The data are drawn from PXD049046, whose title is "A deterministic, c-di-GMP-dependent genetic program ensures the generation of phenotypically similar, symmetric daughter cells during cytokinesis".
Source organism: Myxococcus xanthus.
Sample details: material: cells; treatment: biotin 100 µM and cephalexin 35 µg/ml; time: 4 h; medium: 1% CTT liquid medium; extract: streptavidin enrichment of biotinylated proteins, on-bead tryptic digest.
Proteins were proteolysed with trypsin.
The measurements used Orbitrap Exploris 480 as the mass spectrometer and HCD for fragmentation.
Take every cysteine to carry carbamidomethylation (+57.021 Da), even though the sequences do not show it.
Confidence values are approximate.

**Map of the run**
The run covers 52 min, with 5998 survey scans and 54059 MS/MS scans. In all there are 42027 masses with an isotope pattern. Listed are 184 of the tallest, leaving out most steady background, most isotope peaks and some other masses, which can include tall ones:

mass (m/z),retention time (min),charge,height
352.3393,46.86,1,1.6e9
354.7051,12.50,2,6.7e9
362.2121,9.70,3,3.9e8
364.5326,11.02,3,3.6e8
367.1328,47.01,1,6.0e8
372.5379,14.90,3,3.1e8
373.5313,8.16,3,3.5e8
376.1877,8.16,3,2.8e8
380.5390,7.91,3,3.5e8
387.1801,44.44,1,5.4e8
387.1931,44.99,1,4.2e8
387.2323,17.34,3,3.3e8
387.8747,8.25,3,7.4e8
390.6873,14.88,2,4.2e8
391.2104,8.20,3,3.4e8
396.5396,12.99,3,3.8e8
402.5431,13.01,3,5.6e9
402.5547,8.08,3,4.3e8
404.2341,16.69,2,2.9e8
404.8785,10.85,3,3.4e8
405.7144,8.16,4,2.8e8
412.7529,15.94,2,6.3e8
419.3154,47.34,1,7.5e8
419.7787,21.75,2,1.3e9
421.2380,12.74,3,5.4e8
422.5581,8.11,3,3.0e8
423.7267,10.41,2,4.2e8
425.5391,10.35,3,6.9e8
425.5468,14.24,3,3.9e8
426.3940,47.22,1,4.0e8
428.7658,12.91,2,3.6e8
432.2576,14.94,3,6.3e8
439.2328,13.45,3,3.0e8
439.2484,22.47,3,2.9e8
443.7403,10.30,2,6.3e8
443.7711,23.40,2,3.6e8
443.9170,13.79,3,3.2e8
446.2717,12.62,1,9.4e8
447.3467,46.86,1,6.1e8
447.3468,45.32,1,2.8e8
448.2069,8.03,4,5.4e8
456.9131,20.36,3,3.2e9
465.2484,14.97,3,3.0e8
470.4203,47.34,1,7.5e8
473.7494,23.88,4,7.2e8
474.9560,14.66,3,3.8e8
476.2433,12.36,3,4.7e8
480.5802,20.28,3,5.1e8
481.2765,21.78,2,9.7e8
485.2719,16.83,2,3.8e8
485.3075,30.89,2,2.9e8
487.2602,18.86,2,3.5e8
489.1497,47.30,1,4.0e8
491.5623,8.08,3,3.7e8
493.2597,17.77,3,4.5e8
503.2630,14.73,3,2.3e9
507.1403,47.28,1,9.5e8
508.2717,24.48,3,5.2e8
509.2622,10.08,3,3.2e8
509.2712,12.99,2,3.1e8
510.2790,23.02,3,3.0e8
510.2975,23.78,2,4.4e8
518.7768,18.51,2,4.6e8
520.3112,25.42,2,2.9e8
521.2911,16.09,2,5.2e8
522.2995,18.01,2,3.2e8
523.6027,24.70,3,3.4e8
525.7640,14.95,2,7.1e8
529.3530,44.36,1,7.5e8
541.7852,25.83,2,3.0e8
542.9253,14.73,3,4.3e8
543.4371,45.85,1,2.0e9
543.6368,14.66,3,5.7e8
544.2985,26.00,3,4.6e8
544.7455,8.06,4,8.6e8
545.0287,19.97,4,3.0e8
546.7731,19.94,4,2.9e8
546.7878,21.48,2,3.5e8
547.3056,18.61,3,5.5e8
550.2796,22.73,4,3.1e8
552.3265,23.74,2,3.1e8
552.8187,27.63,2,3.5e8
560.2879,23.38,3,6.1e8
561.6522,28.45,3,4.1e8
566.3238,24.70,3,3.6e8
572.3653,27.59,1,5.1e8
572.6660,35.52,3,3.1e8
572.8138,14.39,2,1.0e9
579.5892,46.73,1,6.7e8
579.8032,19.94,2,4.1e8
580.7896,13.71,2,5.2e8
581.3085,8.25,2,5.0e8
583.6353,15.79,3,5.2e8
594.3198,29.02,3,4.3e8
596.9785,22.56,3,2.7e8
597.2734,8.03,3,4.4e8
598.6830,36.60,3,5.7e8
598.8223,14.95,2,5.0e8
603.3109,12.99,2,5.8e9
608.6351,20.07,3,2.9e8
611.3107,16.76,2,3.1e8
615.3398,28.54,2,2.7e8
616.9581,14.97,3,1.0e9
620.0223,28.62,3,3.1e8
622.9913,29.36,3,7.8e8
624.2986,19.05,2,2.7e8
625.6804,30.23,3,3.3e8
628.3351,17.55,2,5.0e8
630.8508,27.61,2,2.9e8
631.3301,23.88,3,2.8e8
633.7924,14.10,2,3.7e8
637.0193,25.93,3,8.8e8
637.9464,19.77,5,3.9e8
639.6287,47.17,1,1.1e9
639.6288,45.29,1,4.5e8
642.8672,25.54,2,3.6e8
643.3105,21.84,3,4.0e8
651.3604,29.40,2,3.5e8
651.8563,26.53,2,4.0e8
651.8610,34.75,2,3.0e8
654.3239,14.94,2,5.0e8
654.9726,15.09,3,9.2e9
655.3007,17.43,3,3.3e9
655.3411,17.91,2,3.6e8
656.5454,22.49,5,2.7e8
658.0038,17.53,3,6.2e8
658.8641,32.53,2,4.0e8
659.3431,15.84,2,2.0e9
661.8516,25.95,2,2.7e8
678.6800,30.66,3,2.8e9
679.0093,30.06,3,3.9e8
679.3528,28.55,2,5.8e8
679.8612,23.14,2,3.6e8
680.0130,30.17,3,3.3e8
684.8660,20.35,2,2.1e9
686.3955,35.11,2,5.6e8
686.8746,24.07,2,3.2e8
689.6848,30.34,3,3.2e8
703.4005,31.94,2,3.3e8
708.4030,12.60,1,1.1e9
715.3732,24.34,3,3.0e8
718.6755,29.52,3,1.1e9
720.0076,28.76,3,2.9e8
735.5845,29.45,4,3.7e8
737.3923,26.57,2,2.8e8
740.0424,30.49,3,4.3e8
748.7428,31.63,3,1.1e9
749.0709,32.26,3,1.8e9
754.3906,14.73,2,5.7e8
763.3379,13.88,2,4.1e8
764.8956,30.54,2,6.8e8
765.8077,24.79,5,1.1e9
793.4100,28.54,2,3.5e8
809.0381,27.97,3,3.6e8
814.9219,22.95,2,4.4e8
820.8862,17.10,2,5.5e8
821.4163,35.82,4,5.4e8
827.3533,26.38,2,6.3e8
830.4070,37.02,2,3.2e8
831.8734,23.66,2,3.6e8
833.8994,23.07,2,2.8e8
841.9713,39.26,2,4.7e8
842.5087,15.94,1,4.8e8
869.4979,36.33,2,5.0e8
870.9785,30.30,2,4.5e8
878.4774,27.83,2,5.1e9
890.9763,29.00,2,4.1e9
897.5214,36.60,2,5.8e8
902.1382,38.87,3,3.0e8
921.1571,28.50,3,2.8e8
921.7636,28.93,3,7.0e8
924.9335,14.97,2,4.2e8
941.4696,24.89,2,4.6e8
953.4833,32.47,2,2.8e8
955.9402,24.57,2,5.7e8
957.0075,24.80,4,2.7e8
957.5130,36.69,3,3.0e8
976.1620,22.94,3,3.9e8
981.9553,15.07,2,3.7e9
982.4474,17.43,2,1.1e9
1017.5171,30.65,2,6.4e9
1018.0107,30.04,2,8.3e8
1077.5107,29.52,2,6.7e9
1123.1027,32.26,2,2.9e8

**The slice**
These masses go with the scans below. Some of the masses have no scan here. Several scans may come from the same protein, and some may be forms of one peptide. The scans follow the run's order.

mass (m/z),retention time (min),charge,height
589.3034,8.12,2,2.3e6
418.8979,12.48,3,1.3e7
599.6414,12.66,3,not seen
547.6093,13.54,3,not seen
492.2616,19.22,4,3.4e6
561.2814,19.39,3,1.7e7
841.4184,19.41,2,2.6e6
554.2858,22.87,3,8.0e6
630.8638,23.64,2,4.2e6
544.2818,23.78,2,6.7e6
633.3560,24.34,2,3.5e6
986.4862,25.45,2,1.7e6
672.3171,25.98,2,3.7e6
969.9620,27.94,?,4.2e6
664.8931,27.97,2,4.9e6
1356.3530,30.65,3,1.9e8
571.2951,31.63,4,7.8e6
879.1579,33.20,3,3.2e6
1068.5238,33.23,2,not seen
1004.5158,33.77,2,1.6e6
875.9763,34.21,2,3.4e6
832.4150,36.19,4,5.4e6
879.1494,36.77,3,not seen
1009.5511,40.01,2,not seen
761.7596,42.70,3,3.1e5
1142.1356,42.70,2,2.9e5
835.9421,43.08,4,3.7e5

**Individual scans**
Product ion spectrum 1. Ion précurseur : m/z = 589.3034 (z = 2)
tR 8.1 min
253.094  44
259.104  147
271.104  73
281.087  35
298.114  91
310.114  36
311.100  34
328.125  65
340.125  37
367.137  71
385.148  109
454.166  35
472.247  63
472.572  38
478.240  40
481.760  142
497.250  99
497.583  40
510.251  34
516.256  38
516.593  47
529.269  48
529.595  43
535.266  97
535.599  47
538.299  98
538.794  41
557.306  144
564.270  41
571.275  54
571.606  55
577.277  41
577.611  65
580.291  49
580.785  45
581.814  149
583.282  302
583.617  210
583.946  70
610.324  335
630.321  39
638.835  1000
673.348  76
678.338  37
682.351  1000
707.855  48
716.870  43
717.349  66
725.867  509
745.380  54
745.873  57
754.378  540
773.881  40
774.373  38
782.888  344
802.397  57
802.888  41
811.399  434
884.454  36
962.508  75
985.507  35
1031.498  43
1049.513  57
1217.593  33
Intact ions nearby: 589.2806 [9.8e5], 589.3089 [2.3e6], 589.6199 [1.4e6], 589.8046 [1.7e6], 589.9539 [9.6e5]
Peptide matches: no confident match

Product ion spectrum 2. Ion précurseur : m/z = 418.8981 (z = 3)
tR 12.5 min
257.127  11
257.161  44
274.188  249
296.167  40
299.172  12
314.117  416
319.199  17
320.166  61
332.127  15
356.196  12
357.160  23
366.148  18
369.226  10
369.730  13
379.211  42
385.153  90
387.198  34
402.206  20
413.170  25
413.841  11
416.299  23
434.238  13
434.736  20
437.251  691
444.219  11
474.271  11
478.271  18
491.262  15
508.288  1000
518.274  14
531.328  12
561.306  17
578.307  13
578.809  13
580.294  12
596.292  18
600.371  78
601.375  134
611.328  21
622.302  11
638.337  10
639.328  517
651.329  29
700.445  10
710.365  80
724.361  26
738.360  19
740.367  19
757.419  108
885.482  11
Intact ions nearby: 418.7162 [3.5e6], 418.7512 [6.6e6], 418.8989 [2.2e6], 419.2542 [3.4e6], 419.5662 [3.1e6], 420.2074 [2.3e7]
Peptide matches: {"AANLQPEDLRK": "probable"}
Source protein: Aminotransferase, class II (MXAN_3748, Q1D5Z3)
Fragment matches:
  416.299 y3 +LRK
  531.328 y4 +D
  757.419 y6 +PE
  379.211 y6(2+)
  885.482 y7 +Q
  257.127 b3 +AAN
  724.361 b7
  257.161 y4-H2O(2+)
  434.238 y7-H2O(2+)
  434.736 y7-NH3(2+)

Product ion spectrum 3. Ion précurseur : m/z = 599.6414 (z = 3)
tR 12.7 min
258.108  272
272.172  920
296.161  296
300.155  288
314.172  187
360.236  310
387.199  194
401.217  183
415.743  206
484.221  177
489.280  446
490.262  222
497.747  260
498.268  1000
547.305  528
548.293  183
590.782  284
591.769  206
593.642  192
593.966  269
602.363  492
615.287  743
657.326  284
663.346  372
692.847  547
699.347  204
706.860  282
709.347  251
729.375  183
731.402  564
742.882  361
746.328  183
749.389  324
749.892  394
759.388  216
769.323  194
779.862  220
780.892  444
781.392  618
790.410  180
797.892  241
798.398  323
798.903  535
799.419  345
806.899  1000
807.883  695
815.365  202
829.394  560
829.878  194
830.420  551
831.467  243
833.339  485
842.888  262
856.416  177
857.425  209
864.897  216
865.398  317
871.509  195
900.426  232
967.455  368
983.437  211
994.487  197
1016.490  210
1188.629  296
Peptide matches: {"AIEASHGATEVEIEGKR": "confident"}
Source protein: Aminotransferase, class II (MXAN_3748, Q1D5Z3)
Fragment matches:
  360.236 y3 +GKR
  489.280 y4 +E
  602.363 y5 +I
  731.402 y6 +E
  415.743 y7(2+) +V
  1188.629 y11
  663.346 y12(2+) +H
  706.860 y13(2+) +S
  806.899 y15(2+) +EA
  314.172 b3 +AIE
  967.455 b10
  484.221 b10(2+)
  797.892 y15-H2O(2+)
  798.398 y15-NH3(2+)
  296.161 b3-H2O
  593.642 precursor-H2O(3+)
  593.966 precursor-NH3(3+)
  300.155 int IEG
  798.903 y15-NH3(2+) iso1

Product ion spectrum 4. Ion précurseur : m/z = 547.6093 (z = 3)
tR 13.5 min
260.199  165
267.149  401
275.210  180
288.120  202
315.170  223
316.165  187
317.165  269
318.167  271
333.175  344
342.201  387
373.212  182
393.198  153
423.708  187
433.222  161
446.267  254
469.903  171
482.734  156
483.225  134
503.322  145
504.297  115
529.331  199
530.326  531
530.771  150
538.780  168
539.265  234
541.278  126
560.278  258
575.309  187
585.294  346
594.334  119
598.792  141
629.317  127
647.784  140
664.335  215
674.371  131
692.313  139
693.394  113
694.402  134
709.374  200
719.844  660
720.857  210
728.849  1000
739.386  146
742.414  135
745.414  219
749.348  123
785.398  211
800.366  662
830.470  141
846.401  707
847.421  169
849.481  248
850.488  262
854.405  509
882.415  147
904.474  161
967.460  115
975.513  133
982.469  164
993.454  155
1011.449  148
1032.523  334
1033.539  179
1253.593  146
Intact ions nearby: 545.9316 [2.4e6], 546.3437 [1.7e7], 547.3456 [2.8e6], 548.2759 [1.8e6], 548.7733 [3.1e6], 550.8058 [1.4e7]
Compared with scan 3, the neutral mass is about 156.10 Da lighter. The peaks in common include scan 3's b10. Moved by the same mass, divided by the ion's charge: scan 3's y4 to 333.175 (y3 here), y5 to 446.267 (y4 here), y6 to 575.309 (y5 here), y11 to 1032.523 (y10 here), y12(2+) to 585.294 (y11(2+) here).
Peptide matches: {"AIEASHGATEVEIEGK": "confident"}
Source protein: Aminotransferase, class II (MXAN_3748, Q1D5Z3)
Fragment matches:
  333.175 y3 +EGK
  446.267 y4 +I
  575.309 y5 +E
  674.371 y6 +V
  904.474 y8 +TE
  975.513 y9 +A
  1032.523 y10 +G
  585.294 y11(2+) +H
  664.335 y13(2+) +AS
  728.849 y14(2+) +E
  785.398 y15(2+) +I
  967.460 b10
  315.170 y3-H2O
  719.844 y14-H2O(2+)
  288.120 int EAS

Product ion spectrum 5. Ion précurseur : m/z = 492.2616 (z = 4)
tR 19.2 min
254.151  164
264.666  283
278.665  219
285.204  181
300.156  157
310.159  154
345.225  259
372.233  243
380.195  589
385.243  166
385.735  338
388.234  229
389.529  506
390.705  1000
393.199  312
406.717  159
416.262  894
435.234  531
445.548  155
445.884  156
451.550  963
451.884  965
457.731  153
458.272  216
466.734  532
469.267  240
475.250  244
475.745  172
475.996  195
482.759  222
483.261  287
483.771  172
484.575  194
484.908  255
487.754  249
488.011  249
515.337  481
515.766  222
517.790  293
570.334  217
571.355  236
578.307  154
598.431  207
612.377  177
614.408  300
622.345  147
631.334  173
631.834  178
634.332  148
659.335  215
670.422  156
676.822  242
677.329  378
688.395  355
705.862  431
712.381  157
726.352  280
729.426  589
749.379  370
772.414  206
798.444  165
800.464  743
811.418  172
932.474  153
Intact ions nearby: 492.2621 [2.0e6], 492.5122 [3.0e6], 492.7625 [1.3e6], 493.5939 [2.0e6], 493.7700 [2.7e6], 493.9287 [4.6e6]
Peptide matches: {"RKSPSGGDFPHADVVAVAR": "confident"}
Source protein: Indole-3-glycerol phosphate synthase (trpC, Q1CZH5)
Fragment matches:
  345.225 y3 +VAR
  416.262 y4 +A
  515.337 y5 +V
  614.408 y6 +V
  729.426 y7 +D
  800.464 y8 +A
  469.267 y9(2+) +H
  517.790 y10(2+) +P
  705.862 y14(2+)
  749.379 y15(2+) +S
  285.204 b2 +RK
  372.233 b3 +S
  278.665 b5(2+) +PS
  393.199 b8(2+) +GGD
  932.474 b9 +F
  466.734 b9(2+)
  389.529 b11(3+) +PH
  676.822 b13(2+) +AD
  451.550 b13(3+)
  726.352 b14(2+) +V
  484.575 b14(3+)
  811.418 b16(2+) +VA
  457.731 b9-H2O(2+)
  487.754 precursor-H2O(4+)
  488.011 precursor-NH3(4+)
  451.884 b13(3+) iso1
  484.908 b14(3+) iso1
  677.329 b13(2+) iso1

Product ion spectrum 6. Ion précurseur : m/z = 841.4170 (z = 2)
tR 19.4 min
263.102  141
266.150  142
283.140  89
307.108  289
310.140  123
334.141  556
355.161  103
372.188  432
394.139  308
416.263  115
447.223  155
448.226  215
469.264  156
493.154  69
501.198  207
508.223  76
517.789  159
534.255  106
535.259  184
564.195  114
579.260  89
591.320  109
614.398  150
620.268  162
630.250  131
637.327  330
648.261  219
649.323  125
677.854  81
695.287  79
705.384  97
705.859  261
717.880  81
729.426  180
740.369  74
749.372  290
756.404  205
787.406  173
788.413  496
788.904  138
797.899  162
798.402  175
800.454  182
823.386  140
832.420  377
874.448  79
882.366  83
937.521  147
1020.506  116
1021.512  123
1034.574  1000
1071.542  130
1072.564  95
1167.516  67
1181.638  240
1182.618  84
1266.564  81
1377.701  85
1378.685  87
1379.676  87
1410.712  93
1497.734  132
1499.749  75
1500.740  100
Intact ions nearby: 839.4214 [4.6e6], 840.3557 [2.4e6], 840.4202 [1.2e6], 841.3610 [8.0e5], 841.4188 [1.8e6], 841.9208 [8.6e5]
Against scan 5, this peptide measures about 284.20 Da lighter. The peaks in common include scan 5's y4, y6, y7, y8, y9(2+), y10(2+), y14(2+) and y15(2+). Shifted by that mass: scan 5's b9 to 648.261 (b7 here).
Peptide matches: {"SPSGGDFPHADVVAVAR": "confident"}
Source protein: Indole-3-glycerol phosphate synthase (trpC, Q1CZH5)
Fragment matches:
  416.263 y4
  614.398 y6 +VV
  729.426 y7 +D
  800.454 y8 +A
  937.521 y9 +H
  469.264 y9(2+)
  1034.574 y10 +P
  517.789 y10(2+)
  1181.638 y11 +F
  591.320 y11(2+)
  1410.712 y14 +GGD
  705.859 y14(2+)
  1497.734 y15 +S
  749.372 y15(2+)
  797.899 y16(2+) +P
  501.198 b6
  648.261 b7 +F
  882.366 b9 +PH
  1167.516 b12 +ADV
  1266.564 b13 +V
  740.369 y15-H2O(2+)
  788.904 y16-H2O(2+)
  630.250 b7-H2O
  620.268 a7
  832.420 precursor-H2O(2+)
  263.102 int DF
  798.402 y16(2+) iso1

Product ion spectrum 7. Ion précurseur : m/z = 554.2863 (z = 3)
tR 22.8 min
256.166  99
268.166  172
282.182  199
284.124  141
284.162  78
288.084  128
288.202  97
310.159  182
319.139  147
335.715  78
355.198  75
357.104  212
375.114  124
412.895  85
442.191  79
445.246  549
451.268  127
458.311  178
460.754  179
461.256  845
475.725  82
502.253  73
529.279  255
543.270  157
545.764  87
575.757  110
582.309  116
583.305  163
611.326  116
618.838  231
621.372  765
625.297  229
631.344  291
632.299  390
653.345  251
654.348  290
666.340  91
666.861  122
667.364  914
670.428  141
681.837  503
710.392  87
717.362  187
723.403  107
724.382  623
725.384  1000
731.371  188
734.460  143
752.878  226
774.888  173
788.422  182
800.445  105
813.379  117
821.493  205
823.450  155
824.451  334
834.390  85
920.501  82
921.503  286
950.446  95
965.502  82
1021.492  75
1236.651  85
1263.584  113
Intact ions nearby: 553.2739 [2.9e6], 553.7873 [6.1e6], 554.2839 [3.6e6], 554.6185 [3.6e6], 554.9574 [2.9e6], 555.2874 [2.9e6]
Peptide matches: {"GVAALVEAHTEAHAER": "probable"}
Source protein: Indole-3-glycerol phosphate synthase (trpC, Q1CZH5)
Fragment matches:
  583.305 y5
  813.379 y7 +TE
  950.446 y8 +H
  475.725 y8(2+)
  1021.492 y9 +A
  575.757 y10(2+) +E
  625.297 y11(2+) +V
  681.837 y12(2+) +L
  717.362 y13(2+) +A
  752.878 y14(2+) +A
  502.253 y14(3+)

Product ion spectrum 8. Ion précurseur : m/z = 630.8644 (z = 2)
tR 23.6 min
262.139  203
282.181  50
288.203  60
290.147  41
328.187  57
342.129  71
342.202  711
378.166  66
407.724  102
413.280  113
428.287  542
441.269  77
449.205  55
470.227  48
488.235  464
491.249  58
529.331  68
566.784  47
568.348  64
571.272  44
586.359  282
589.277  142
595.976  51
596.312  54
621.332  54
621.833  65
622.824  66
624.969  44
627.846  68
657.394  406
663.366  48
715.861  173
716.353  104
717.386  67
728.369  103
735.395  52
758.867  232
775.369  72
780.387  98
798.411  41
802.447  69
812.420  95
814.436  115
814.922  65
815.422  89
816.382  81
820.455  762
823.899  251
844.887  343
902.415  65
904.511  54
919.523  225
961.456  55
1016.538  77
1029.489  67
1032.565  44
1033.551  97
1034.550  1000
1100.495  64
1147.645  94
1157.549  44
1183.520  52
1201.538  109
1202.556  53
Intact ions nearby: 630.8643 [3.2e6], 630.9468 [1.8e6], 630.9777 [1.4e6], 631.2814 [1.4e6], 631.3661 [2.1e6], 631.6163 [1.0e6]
Peptide matches: {"IIDVYAGTPLAK": "confident"}
Source protein: Lipoprotein (MXAN_7039, Q1CWS1)
Fragment matches:
  428.287 y4
  529.331 y5 +T
  586.359 y6 +G
  657.394 y7 +A
  820.455 y8 +Y
  919.523 y9 +V
  1034.550 y10 +D
  1147.645 y11 +I
  342.202 b3 +IID
  441.269 b4 +V
  568.348 y6-H2O
  802.447 y8-H2O
  1016.538 y10-H2O
  815.422 b8-H2O
  282.181 int PLA
  328.187 int IDV
  378.166 int DVY
  449.205 int DVYA
  491.249 int IDVY

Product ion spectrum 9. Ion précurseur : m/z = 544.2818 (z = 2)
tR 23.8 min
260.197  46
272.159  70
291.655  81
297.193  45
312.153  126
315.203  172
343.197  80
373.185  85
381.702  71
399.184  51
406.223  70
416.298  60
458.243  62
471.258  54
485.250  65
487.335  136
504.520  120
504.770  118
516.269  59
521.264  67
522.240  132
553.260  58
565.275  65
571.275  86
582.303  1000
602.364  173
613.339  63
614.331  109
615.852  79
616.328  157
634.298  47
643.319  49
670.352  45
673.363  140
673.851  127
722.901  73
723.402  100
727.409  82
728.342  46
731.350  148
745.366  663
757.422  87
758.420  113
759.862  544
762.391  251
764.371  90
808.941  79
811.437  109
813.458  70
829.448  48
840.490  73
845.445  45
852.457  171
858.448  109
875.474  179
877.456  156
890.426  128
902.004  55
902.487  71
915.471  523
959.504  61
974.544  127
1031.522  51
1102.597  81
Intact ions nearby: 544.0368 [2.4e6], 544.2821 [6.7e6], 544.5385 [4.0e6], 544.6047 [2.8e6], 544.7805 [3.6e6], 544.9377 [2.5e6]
Peptide matches: {"ATGLYPYFR": "confident"}
Source protein: Aminotransferase, class II (MXAN_3748, Q1D5Z3)
Fragment matches:
  485.250 y3 +YFR
  582.303 y4 +P
  291.655 y4(2+)
  745.366 y5 +Y
  373.185 y5(2+)
  858.448 y6 +L
  915.471 y7 +G
  458.243 y7(2+)
  343.197 b4
  565.275 y4-NH3
  728.342 y5-NH3
  315.203 a4
  272.159 int TGL
Looks chimeric with: SAPDVSTAVDKQVLCDALRK, 4+, precursor 544.04. Ions: y3 416.298, y4 487.335, y5 602.364, y6 762.391, y7 875.474, y8 974.544, y9 1102.597

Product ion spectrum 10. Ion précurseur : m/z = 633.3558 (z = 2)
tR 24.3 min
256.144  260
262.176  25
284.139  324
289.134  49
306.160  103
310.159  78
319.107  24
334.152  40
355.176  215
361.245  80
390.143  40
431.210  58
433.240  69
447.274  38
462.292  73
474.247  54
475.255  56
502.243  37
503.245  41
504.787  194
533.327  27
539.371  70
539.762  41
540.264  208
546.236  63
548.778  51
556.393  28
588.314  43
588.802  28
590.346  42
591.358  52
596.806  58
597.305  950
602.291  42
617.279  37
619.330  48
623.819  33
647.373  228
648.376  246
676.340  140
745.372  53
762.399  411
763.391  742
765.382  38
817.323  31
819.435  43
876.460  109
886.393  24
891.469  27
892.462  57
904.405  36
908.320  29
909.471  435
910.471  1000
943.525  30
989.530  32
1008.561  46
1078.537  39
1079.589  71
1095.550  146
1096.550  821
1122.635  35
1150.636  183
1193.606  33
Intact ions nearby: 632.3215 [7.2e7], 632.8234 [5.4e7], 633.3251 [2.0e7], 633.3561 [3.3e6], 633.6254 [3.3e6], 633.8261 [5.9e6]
Peptide matches: {"RLLGVK[+226.0776]DAAP": "possible"}
Source protein: Indole-3-glycerol phosphate synthase (trpC, Q1CZH5), if the peptide is right
Fragment matches:
  539.371 b5
  447.274 b6(2+) +K[+226.0776]
  1008.561 b7 +D
  504.787 b7(2+)
  1079.589 b8 +A
  1150.636 b9 +A
  355.176 y5-H2O(2+)

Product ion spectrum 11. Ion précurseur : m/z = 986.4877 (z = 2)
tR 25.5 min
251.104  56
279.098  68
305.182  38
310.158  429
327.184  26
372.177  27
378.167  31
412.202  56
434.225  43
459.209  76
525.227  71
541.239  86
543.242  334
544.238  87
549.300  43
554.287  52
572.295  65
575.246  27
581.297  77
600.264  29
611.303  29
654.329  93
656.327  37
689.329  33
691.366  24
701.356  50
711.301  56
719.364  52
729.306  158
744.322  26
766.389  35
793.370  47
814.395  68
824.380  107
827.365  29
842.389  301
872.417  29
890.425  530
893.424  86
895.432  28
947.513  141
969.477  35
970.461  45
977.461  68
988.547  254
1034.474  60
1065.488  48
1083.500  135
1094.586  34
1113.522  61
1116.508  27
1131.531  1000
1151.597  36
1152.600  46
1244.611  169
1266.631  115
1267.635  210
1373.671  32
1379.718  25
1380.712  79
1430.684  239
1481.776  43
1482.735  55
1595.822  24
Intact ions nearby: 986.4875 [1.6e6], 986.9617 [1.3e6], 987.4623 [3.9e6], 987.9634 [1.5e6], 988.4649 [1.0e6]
Peptide matches: {"DYVNTLN[+0.9840]GFPTTVTATTR": "probable"}
Source protein: Lipoprotein (MXAN_7039, Q1CWS1)
Fragment matches:
  549.300 y5
  947.513 y9
  1094.586 y10 +F
  1151.597 y11 +G
  1266.631 y12 +N[+0.9840]
  1379.718 y13 +L
  279.098 b2 +DY
  378.167 b3 +V
  575.246 b5-H2O
  251.104 a2
  1152.600 y11 iso1

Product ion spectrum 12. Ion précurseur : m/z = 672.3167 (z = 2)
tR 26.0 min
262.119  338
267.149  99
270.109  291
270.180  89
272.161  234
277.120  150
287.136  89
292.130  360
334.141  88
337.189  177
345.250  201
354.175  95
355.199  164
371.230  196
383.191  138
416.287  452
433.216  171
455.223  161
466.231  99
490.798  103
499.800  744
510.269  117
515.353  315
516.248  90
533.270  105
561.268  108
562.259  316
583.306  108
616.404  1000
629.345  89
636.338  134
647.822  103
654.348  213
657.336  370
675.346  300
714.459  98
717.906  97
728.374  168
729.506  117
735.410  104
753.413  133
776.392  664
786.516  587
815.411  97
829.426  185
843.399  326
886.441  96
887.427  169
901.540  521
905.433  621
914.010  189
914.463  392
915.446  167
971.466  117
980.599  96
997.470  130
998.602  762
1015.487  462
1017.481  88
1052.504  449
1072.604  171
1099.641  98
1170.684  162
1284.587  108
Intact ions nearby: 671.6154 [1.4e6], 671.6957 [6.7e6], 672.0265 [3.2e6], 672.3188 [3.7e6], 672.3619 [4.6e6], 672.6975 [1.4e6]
Peptide matches: {"SGFFETLENSGR": "confident"}
Source protein: Lipoprotein (MXAN_7039, Q1CWS1)
Fragment matches:
  433.216 y4
  562.259 y5 +E
  675.346 y6 +L
  776.392 y7 +T
  905.433 y8 +E
  1052.504 y9 +F
  292.130 b3 +SGF
  657.336 y6-H2O
  887.427 y8-H2O

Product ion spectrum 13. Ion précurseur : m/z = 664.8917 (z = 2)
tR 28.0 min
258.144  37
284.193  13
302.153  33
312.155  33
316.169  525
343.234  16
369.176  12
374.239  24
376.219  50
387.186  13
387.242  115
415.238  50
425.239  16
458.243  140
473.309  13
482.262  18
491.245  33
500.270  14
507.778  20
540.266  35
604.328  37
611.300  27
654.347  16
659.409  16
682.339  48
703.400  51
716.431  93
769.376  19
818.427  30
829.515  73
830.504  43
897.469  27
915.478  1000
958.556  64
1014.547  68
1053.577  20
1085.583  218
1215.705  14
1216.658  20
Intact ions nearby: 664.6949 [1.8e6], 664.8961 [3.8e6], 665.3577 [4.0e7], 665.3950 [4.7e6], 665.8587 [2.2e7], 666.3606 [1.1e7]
Peptide matches: {"LGSLELGSVVGAVK": "probable"}
Source protein: Uncharacterized protein (MXAN_5571, Q1D0W3)
Fragment matches:
  374.239 y4
  473.309 y5 +V
  659.409 y7 +SV
  716.431 y8 +G
  829.515 y9 +L
  958.556 y10 +E
  1215.705 y13 +GSL
  258.144 b3 +LGS
  500.270 b5 +LE
  482.262 b5-H2O
Looks chimeric with: LMAVPDVLDAASK, 2+, precursor 665.36. Ions: b3 316.169, y4 376.219, b4 415.238, y5 491.245, y6 604.328, y7 703.400, y8 818.427, y9 915.478, y10 1014.547, y11 1085.583

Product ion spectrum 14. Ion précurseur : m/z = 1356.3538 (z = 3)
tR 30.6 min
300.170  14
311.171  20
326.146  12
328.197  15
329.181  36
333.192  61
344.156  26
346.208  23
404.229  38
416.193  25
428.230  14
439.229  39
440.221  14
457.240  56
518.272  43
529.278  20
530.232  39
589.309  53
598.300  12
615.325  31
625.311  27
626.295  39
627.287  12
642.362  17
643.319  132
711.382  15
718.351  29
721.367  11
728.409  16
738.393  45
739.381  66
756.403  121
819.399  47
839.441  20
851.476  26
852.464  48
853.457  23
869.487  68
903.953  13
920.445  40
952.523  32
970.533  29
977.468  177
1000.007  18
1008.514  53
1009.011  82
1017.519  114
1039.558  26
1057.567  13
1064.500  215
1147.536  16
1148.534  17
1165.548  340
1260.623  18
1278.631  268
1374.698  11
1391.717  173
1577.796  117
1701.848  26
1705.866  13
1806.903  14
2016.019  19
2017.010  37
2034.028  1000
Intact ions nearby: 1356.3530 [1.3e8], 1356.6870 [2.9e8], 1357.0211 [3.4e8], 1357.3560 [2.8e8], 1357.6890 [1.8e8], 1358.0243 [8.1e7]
Peptide matches: unidentified

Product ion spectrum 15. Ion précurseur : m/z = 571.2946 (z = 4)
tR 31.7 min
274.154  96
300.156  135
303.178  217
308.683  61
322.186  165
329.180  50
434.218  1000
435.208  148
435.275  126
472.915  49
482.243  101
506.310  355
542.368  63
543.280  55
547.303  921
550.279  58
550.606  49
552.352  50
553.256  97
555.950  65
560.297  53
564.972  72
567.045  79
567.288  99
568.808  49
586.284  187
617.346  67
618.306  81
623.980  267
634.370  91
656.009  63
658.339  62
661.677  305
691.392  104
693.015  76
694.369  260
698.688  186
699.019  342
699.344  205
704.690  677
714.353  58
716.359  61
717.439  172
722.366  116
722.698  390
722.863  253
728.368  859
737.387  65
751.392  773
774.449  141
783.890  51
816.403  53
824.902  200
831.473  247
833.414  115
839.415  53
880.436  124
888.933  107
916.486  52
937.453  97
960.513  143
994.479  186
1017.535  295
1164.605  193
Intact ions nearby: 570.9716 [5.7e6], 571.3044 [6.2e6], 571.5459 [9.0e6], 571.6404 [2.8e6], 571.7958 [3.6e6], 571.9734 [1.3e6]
Peptide matches: no peptide assigned
A peptide near this m/z would explain some peaks: KLGTGLFGGEGFIMQR, 3+, precursor 570.97. Ions: y2 303.178, y3 434.218, y4 547.303, y5 694.369, y6 751.392, b8 774.449, b9 831.473, y7 880.436, y8 937.453, b10 960.513, y9 994.479, b11 1017.535, b12 1164.605

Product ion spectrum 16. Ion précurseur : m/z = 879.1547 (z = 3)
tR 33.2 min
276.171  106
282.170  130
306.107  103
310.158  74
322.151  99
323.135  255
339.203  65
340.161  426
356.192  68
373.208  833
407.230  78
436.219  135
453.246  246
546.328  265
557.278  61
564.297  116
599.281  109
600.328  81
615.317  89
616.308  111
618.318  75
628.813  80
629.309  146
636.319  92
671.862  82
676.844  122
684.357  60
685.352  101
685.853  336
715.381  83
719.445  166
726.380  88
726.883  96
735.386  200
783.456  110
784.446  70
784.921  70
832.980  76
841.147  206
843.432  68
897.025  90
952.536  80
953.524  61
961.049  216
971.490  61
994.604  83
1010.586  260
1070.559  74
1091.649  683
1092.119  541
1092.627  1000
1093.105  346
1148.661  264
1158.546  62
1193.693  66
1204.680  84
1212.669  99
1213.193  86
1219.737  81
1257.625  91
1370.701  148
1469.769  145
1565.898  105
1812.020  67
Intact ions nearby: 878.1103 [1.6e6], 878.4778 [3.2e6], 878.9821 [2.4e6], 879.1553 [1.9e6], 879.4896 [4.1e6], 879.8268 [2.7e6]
Peptide matches: {"NPQLYVQQVGAAFKPPLALGAVPEK": "confident"}
Source protein: Uncharacterized protein (MXAN_5571, Q1D0W3)
Fragment matches:
  373.208 y3 +PEK
  600.328 y6 +GAV
  784.446 y8 +AL
  994.604 y10 +PL
  1091.649 y11 +P
  546.328 y11(2+)
  1219.737 y12 +K
  1565.898 y16
  783.456 y16(2+)
  832.980 y17(2+) +V
  897.025 y18(2+) +Q
  961.049 y19(2+) +Q
  1010.586 y20(2+) +V
  1092.119 y21(2+) +Y
  1148.661 y22(2+) +L
  1212.669 y23(2+) +Q
  841.147 y24(3+) +P
  340.161 b3 +NPQ
  453.246 b4 +L
  616.308 b5 +Y
  715.381 b6 +V
  843.432 b7 +Q
  971.490 b8 +Q
  1070.559 b9 +V
  952.536 y19-NH3(2+)
  322.151 b3-H2O
  323.135 b3-NH3
  436.219 b4-NH3
  599.281 b5-NH3
  953.524 b18-NH3(2+)
  276.171 int FK
  339.203 int PQL
  356.192 int VQQ
  1092.627 y21(2+) iso1

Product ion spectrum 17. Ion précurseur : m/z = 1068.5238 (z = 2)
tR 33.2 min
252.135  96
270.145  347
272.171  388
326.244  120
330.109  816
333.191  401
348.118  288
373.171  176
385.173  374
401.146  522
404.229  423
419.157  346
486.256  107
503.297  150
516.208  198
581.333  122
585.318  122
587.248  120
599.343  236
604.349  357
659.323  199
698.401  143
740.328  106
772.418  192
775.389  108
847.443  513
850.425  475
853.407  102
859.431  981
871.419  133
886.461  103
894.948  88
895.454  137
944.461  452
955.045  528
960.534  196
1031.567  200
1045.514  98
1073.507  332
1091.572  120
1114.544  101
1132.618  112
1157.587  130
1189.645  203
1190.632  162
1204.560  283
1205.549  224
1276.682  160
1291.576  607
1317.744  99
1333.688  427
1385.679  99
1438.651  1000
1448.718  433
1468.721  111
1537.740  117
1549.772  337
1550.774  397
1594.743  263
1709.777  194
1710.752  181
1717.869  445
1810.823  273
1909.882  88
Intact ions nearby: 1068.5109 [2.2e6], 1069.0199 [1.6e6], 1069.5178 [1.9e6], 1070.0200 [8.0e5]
Peptide matches: {"IIVTDGVFSMEGDICNLPR": "confident"}
Source protein: Aminotransferase, class II (MXAN_3748, Q1D5Z3)
Fragment matches:
  272.171 y2 +PR
  659.323 y5 +CNL
  772.418 y6 +I
  944.461 y8 +GD
  1073.507 y9 +E
  1204.560 y10 +M
  1291.576 y11 +S
  1438.651 y12 +F
  1537.740 y13 +V
  1594.743 y14 +G
  1709.777 y15 +D
  1810.823 y16 +T
  1909.882 y17 +V
  326.244 b3 +IIV
  599.343 b6 +TDG
  698.401 b7 +V
  581.333 b6-H2O
  373.171 int VTDG

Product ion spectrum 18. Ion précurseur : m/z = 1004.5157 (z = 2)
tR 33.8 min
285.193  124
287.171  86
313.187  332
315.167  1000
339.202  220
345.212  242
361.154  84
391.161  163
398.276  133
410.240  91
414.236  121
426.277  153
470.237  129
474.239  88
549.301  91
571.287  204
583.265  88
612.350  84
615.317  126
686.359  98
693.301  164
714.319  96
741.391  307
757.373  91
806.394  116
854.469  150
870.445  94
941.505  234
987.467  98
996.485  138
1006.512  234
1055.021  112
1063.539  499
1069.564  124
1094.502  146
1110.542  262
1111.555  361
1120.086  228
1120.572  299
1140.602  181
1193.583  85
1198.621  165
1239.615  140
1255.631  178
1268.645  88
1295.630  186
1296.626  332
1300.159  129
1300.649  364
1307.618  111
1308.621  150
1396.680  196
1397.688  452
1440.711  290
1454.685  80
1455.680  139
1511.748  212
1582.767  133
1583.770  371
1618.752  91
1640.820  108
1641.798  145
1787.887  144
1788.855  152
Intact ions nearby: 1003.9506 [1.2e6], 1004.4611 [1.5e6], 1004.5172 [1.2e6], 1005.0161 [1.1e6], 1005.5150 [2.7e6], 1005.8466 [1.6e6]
Peptide matches: {"GAALLWTGGAPSLVMYDGTK": "probable"}
Source protein: Uncharacterized protein (MXAN_5571, Q1D0W3)
Fragment matches:
  583.265 y5
  714.319 y6 +M
  1110.542 y10
  1295.630 y13 +GGA
  1396.680 y14 +T
  1582.767 y15 +W
  313.187 b4
  426.277 b5 +L
  612.350 b6 +W
  287.171 y3-H2O
  996.485 y9-NH3
  285.193 a4
  398.276 a5
  1111.555 y10 iso1
Looks chimeric with: SNLVGM[+15.9949]GVLPLQFEAGQDAQSLGLTGHEK, 3+, precursor 1004.84. Ions: b3 315.167, b4 414.236, y4 470.237, y5 571.287, y7 741.391, y8 854.469, y9 941.505, y10 1069.564, y11 1140.602, y12 1255.631, y14 1440.711, y15 1511.748

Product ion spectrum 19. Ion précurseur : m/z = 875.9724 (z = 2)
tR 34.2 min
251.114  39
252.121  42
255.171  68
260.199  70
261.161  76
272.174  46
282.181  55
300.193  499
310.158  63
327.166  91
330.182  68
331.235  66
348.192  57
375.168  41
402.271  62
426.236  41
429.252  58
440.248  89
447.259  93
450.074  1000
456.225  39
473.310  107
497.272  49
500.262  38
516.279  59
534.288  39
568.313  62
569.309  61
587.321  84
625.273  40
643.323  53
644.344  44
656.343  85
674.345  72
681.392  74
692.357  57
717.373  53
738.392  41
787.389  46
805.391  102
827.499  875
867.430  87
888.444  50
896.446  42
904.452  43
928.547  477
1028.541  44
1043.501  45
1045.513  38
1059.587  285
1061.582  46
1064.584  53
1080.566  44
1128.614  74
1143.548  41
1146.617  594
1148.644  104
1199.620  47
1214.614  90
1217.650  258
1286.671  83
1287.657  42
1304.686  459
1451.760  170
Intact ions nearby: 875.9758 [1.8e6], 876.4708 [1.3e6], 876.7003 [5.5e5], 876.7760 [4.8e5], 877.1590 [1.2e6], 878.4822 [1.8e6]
Peptide matches: {"SVIFSASMTPGSIAAALK": "confident"}
Source protein: Aminotransferase, class II (MXAN_3748, Q1D5Z3)
Fragment matches:
  260.199 y2 +LK
  331.235 y3 +A
  402.271 y4 +A
  473.310 y5 +A
  827.499 y9
  928.547 y10 +T
  1059.587 y11 +M
  1146.617 y12 +S
  1217.650 y13 +A
  1304.686 y14 +S
  1451.760 y15 +F
  300.193 b3 +SVI
  447.259 b4 +F
  534.288 b5 +S
  692.357 b7 +AS
  1128.614 y12-H2O
  1286.671 y14-H2O
  1287.657 y14-NH3
  644.344 y14-NH3(2+)
  717.373 y15-H2O(2+)
  282.181 b3-H2O
  429.252 b4-H2O
  516.279 b5-H2O
  587.321 b6-H2O
  674.345 b7-H2O
  805.391 b8-H2O
  261.161 int IF
  330.182 int IFS-H2O
  348.192 int IFS
  426.236 int PGSIA
  497.272 int PGSIAA

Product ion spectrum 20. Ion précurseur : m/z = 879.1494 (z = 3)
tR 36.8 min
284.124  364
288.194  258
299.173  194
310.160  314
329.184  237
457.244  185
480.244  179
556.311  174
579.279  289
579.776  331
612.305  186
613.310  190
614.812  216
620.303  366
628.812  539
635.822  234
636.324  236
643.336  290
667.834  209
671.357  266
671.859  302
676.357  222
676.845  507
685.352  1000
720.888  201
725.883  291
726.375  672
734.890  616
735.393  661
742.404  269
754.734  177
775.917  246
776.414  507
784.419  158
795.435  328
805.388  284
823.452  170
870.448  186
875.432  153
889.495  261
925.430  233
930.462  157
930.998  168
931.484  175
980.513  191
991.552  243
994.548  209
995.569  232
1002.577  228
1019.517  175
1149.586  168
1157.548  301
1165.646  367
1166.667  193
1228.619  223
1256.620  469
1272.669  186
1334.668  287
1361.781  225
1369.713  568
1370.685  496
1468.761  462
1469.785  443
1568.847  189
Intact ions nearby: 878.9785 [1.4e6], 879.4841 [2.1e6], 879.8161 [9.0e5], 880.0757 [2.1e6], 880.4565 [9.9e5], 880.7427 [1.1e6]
Peptide matches: {"LNAAPTQVPVPADPVYLLDQTATIK": "probable"}
Source protein: Lipoprotein (MXAN_7039, Q1CWS1)
Fragment matches:
  776.414 y7
  889.495 y8 +L
  1002.577 y9 +L
  1165.646 y10 +Y
  1361.781 y12 +PV
  299.173 b3 +LNA
  795.435 b8
  991.552 b10 +PV
Looks chimeric with: VKEAQSVNEGDVLVVLG, 2+, precursor 878.48. Ions: y3 288.194, b5 556.311, b6 643.336, b7 742.404, b11 1157.548, b14 1468.761

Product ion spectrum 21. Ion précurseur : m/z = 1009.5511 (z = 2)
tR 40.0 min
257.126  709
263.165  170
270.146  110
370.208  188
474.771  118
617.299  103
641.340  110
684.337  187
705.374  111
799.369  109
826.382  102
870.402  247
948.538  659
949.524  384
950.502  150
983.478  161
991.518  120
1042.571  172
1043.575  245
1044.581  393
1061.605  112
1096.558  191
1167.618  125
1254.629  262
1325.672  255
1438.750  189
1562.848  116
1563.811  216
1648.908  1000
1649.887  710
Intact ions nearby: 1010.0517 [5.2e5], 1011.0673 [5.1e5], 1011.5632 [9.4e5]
Peptide matches: {"NAALPILASALLADGTSTYR": "confident"}
Source protein: UDP-N-acetylglucosamine 1-carboxyvinyltransferase (murA, Q1D2Q7)
Fragment matches:
  684.337 y6
  799.369 y7 +D
  870.402 y8 +A
  983.478 y9 +L
  1096.558 y10 +L
  1167.618 y11 +A
  1254.629 y12 +S
  1325.672 y13 +A
  1438.750 y14 +L
  1648.908 y16 +PI
  257.126 b3 +NAA
  370.208 b4 +L
  1562.848 b17-NH3

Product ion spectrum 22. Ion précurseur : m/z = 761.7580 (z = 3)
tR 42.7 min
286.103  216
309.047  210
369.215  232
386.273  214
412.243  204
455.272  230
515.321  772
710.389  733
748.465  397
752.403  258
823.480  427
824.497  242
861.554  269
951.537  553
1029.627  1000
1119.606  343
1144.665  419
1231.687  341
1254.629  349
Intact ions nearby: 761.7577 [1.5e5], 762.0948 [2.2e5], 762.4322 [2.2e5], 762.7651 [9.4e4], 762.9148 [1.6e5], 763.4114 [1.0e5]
Peptide matches: {"IPGTPPFIQTSDPALIEVIFK": "probable"}
Source protein: Cytochrome P450 hydroxylase (taH, Q9X7G9)
Fragment matches:
  748.465 y6
  861.554 y7 +L
  1029.627 y9 +PA
  515.321 y9(2+)
  1144.665 y10 +D
  1231.687 y11 +S
  369.215 b4
  710.389 b7 +PPF
  823.480 b8 +I
  951.537 b9 +Q
  1254.629 b12 +TSD

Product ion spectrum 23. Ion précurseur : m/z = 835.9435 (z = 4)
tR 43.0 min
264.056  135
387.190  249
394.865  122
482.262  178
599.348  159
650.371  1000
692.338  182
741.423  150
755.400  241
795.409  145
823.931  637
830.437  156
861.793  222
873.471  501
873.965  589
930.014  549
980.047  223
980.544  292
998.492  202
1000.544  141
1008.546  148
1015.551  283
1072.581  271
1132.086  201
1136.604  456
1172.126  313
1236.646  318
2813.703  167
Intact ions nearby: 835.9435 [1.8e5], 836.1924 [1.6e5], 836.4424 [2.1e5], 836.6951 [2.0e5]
Peptide matches: {"SLADLVAAQEAGADAVLVGESLLREPDPGHALR": "probable"}
Source protein: Indole-3-glycerol phosphate synthase (trpC, Q1CZH5)
Fragment matches:
  650.371 y6
  795.409 y14(2+)
  823.931 y15(2+) +G
  873.471 y16(2+) +V
  930.014 y17(2+) +L
  1072.581 y20(2+) +DAV
  1136.604 y22(2+) +GA
  1172.126 y23(2+) +A
  1236.646 y24(2+) +E
  387.190 b4
  599.348 b6 +LV
  741.423 b8 +AA
  482.262 b5-H2O
  873.965 y16(2+) iso1

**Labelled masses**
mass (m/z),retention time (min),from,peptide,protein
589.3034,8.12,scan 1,not assigned,-
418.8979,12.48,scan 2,AANLQPEDLRK,"Aminotransferase, class II (Q1D5Z3)"
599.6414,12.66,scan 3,AIEASHGATEVEIEGKR,"Aminotransferase, class II (Q1D5Z3)"
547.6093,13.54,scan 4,AIEASHGATEVEIEGK,"Aminotransferase, class II (Q1D5Z3)"
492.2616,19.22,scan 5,RKSPSGGDFPHADVVAVAR,trpC
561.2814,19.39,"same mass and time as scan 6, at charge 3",SPSGGDFPHADVVAVAR,trpC
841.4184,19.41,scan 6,SPSGGDFPHADVVAVAR,trpC
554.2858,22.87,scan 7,GVAALVEAHTEAHAER,trpC
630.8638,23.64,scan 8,IIDVYAGTPLAK,Lipoprotein (Q1CWS1)
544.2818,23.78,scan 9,ATGLYPYFR,"Aminotransferase, class II (Q1D5Z3)"
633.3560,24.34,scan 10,RLLGVK[+226.0776]DAAP (only a guess),"trpC, if the peptide is right"
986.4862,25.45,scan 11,DYVNTLN[+0.9840]GFPTTVTATTR,Lipoprotein (Q1CWS1)
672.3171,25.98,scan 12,SGFFETLENSGR,Lipoprotein (Q1CWS1)
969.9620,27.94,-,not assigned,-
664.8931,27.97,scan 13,LGSLELGSVVGAVK,Uncharacterized protein (Q1D0W3)
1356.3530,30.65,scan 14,not assigned,-
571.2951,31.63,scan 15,not assigned,-
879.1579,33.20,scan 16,NPQLYVQQVGAAFKPPLALGAVPEK,Uncharacterized protein (Q1D0W3)
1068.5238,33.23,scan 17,IIVTDGVFSMEGDICNLPR,"Aminotransferase, class II (Q1D5Z3)"
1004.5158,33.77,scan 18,GAALLWTGGAPSLVMYDGTK,Uncharacterized protein (Q1D0W3)
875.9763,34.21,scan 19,SVIFSASMTPGSIAAALK,"Aminotransferase, class II (Q1D5Z3)"
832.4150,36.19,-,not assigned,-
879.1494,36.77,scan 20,LNAAPTQVPVPADPVYLLDQTATIK,Lipoprotein (Q1CWS1)
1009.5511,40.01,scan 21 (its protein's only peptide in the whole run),NAALPILASALLADGTSTYR,murA (rests on one peptide)
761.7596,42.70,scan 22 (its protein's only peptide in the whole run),IPGTPPFIQTSDPALIEVIFK,taH (rests on one peptide)
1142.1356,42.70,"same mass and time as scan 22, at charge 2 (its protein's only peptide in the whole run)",IPGTPPFIQTSDPALIEVIFK,taH (rests on one peptide)
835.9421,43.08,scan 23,SLADLVAAQEAGADAVLVGESLLREPDPGHALR,trpC

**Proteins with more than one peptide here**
- Scans 2, 3, 4, 9, 17 and 19: 6 peptides of Aminotransferase, class II (MXAN_3748, Q1D5Z3). These scans cover residues 19-44, 175-193, 267-284 and 465-475 of its 512 residues.
- Scans 5, 6, 7 and 23: 4 peptides of Indole-3-glycerol phosphate synthase (trpC, Q1CZH5). These scans cover residues 56-74, 157-172 and 220-252 of its 262 residues. Scan 10 may belong here too.
- Scans 8, 11, 12 and 20: 4 peptides of Lipoprotein (MXAN_7039, Q1CWS1). These scans cover residues 98-115, 131-142, 526-550 and 865-876 of its 1015 residues.
- Scans 13, 16 and 18: 3 peptides of Uncharacterized protein (MXAN_5571, Q1D0W3). These scans cover residues 169-182 and 312-356 of its 383 residues.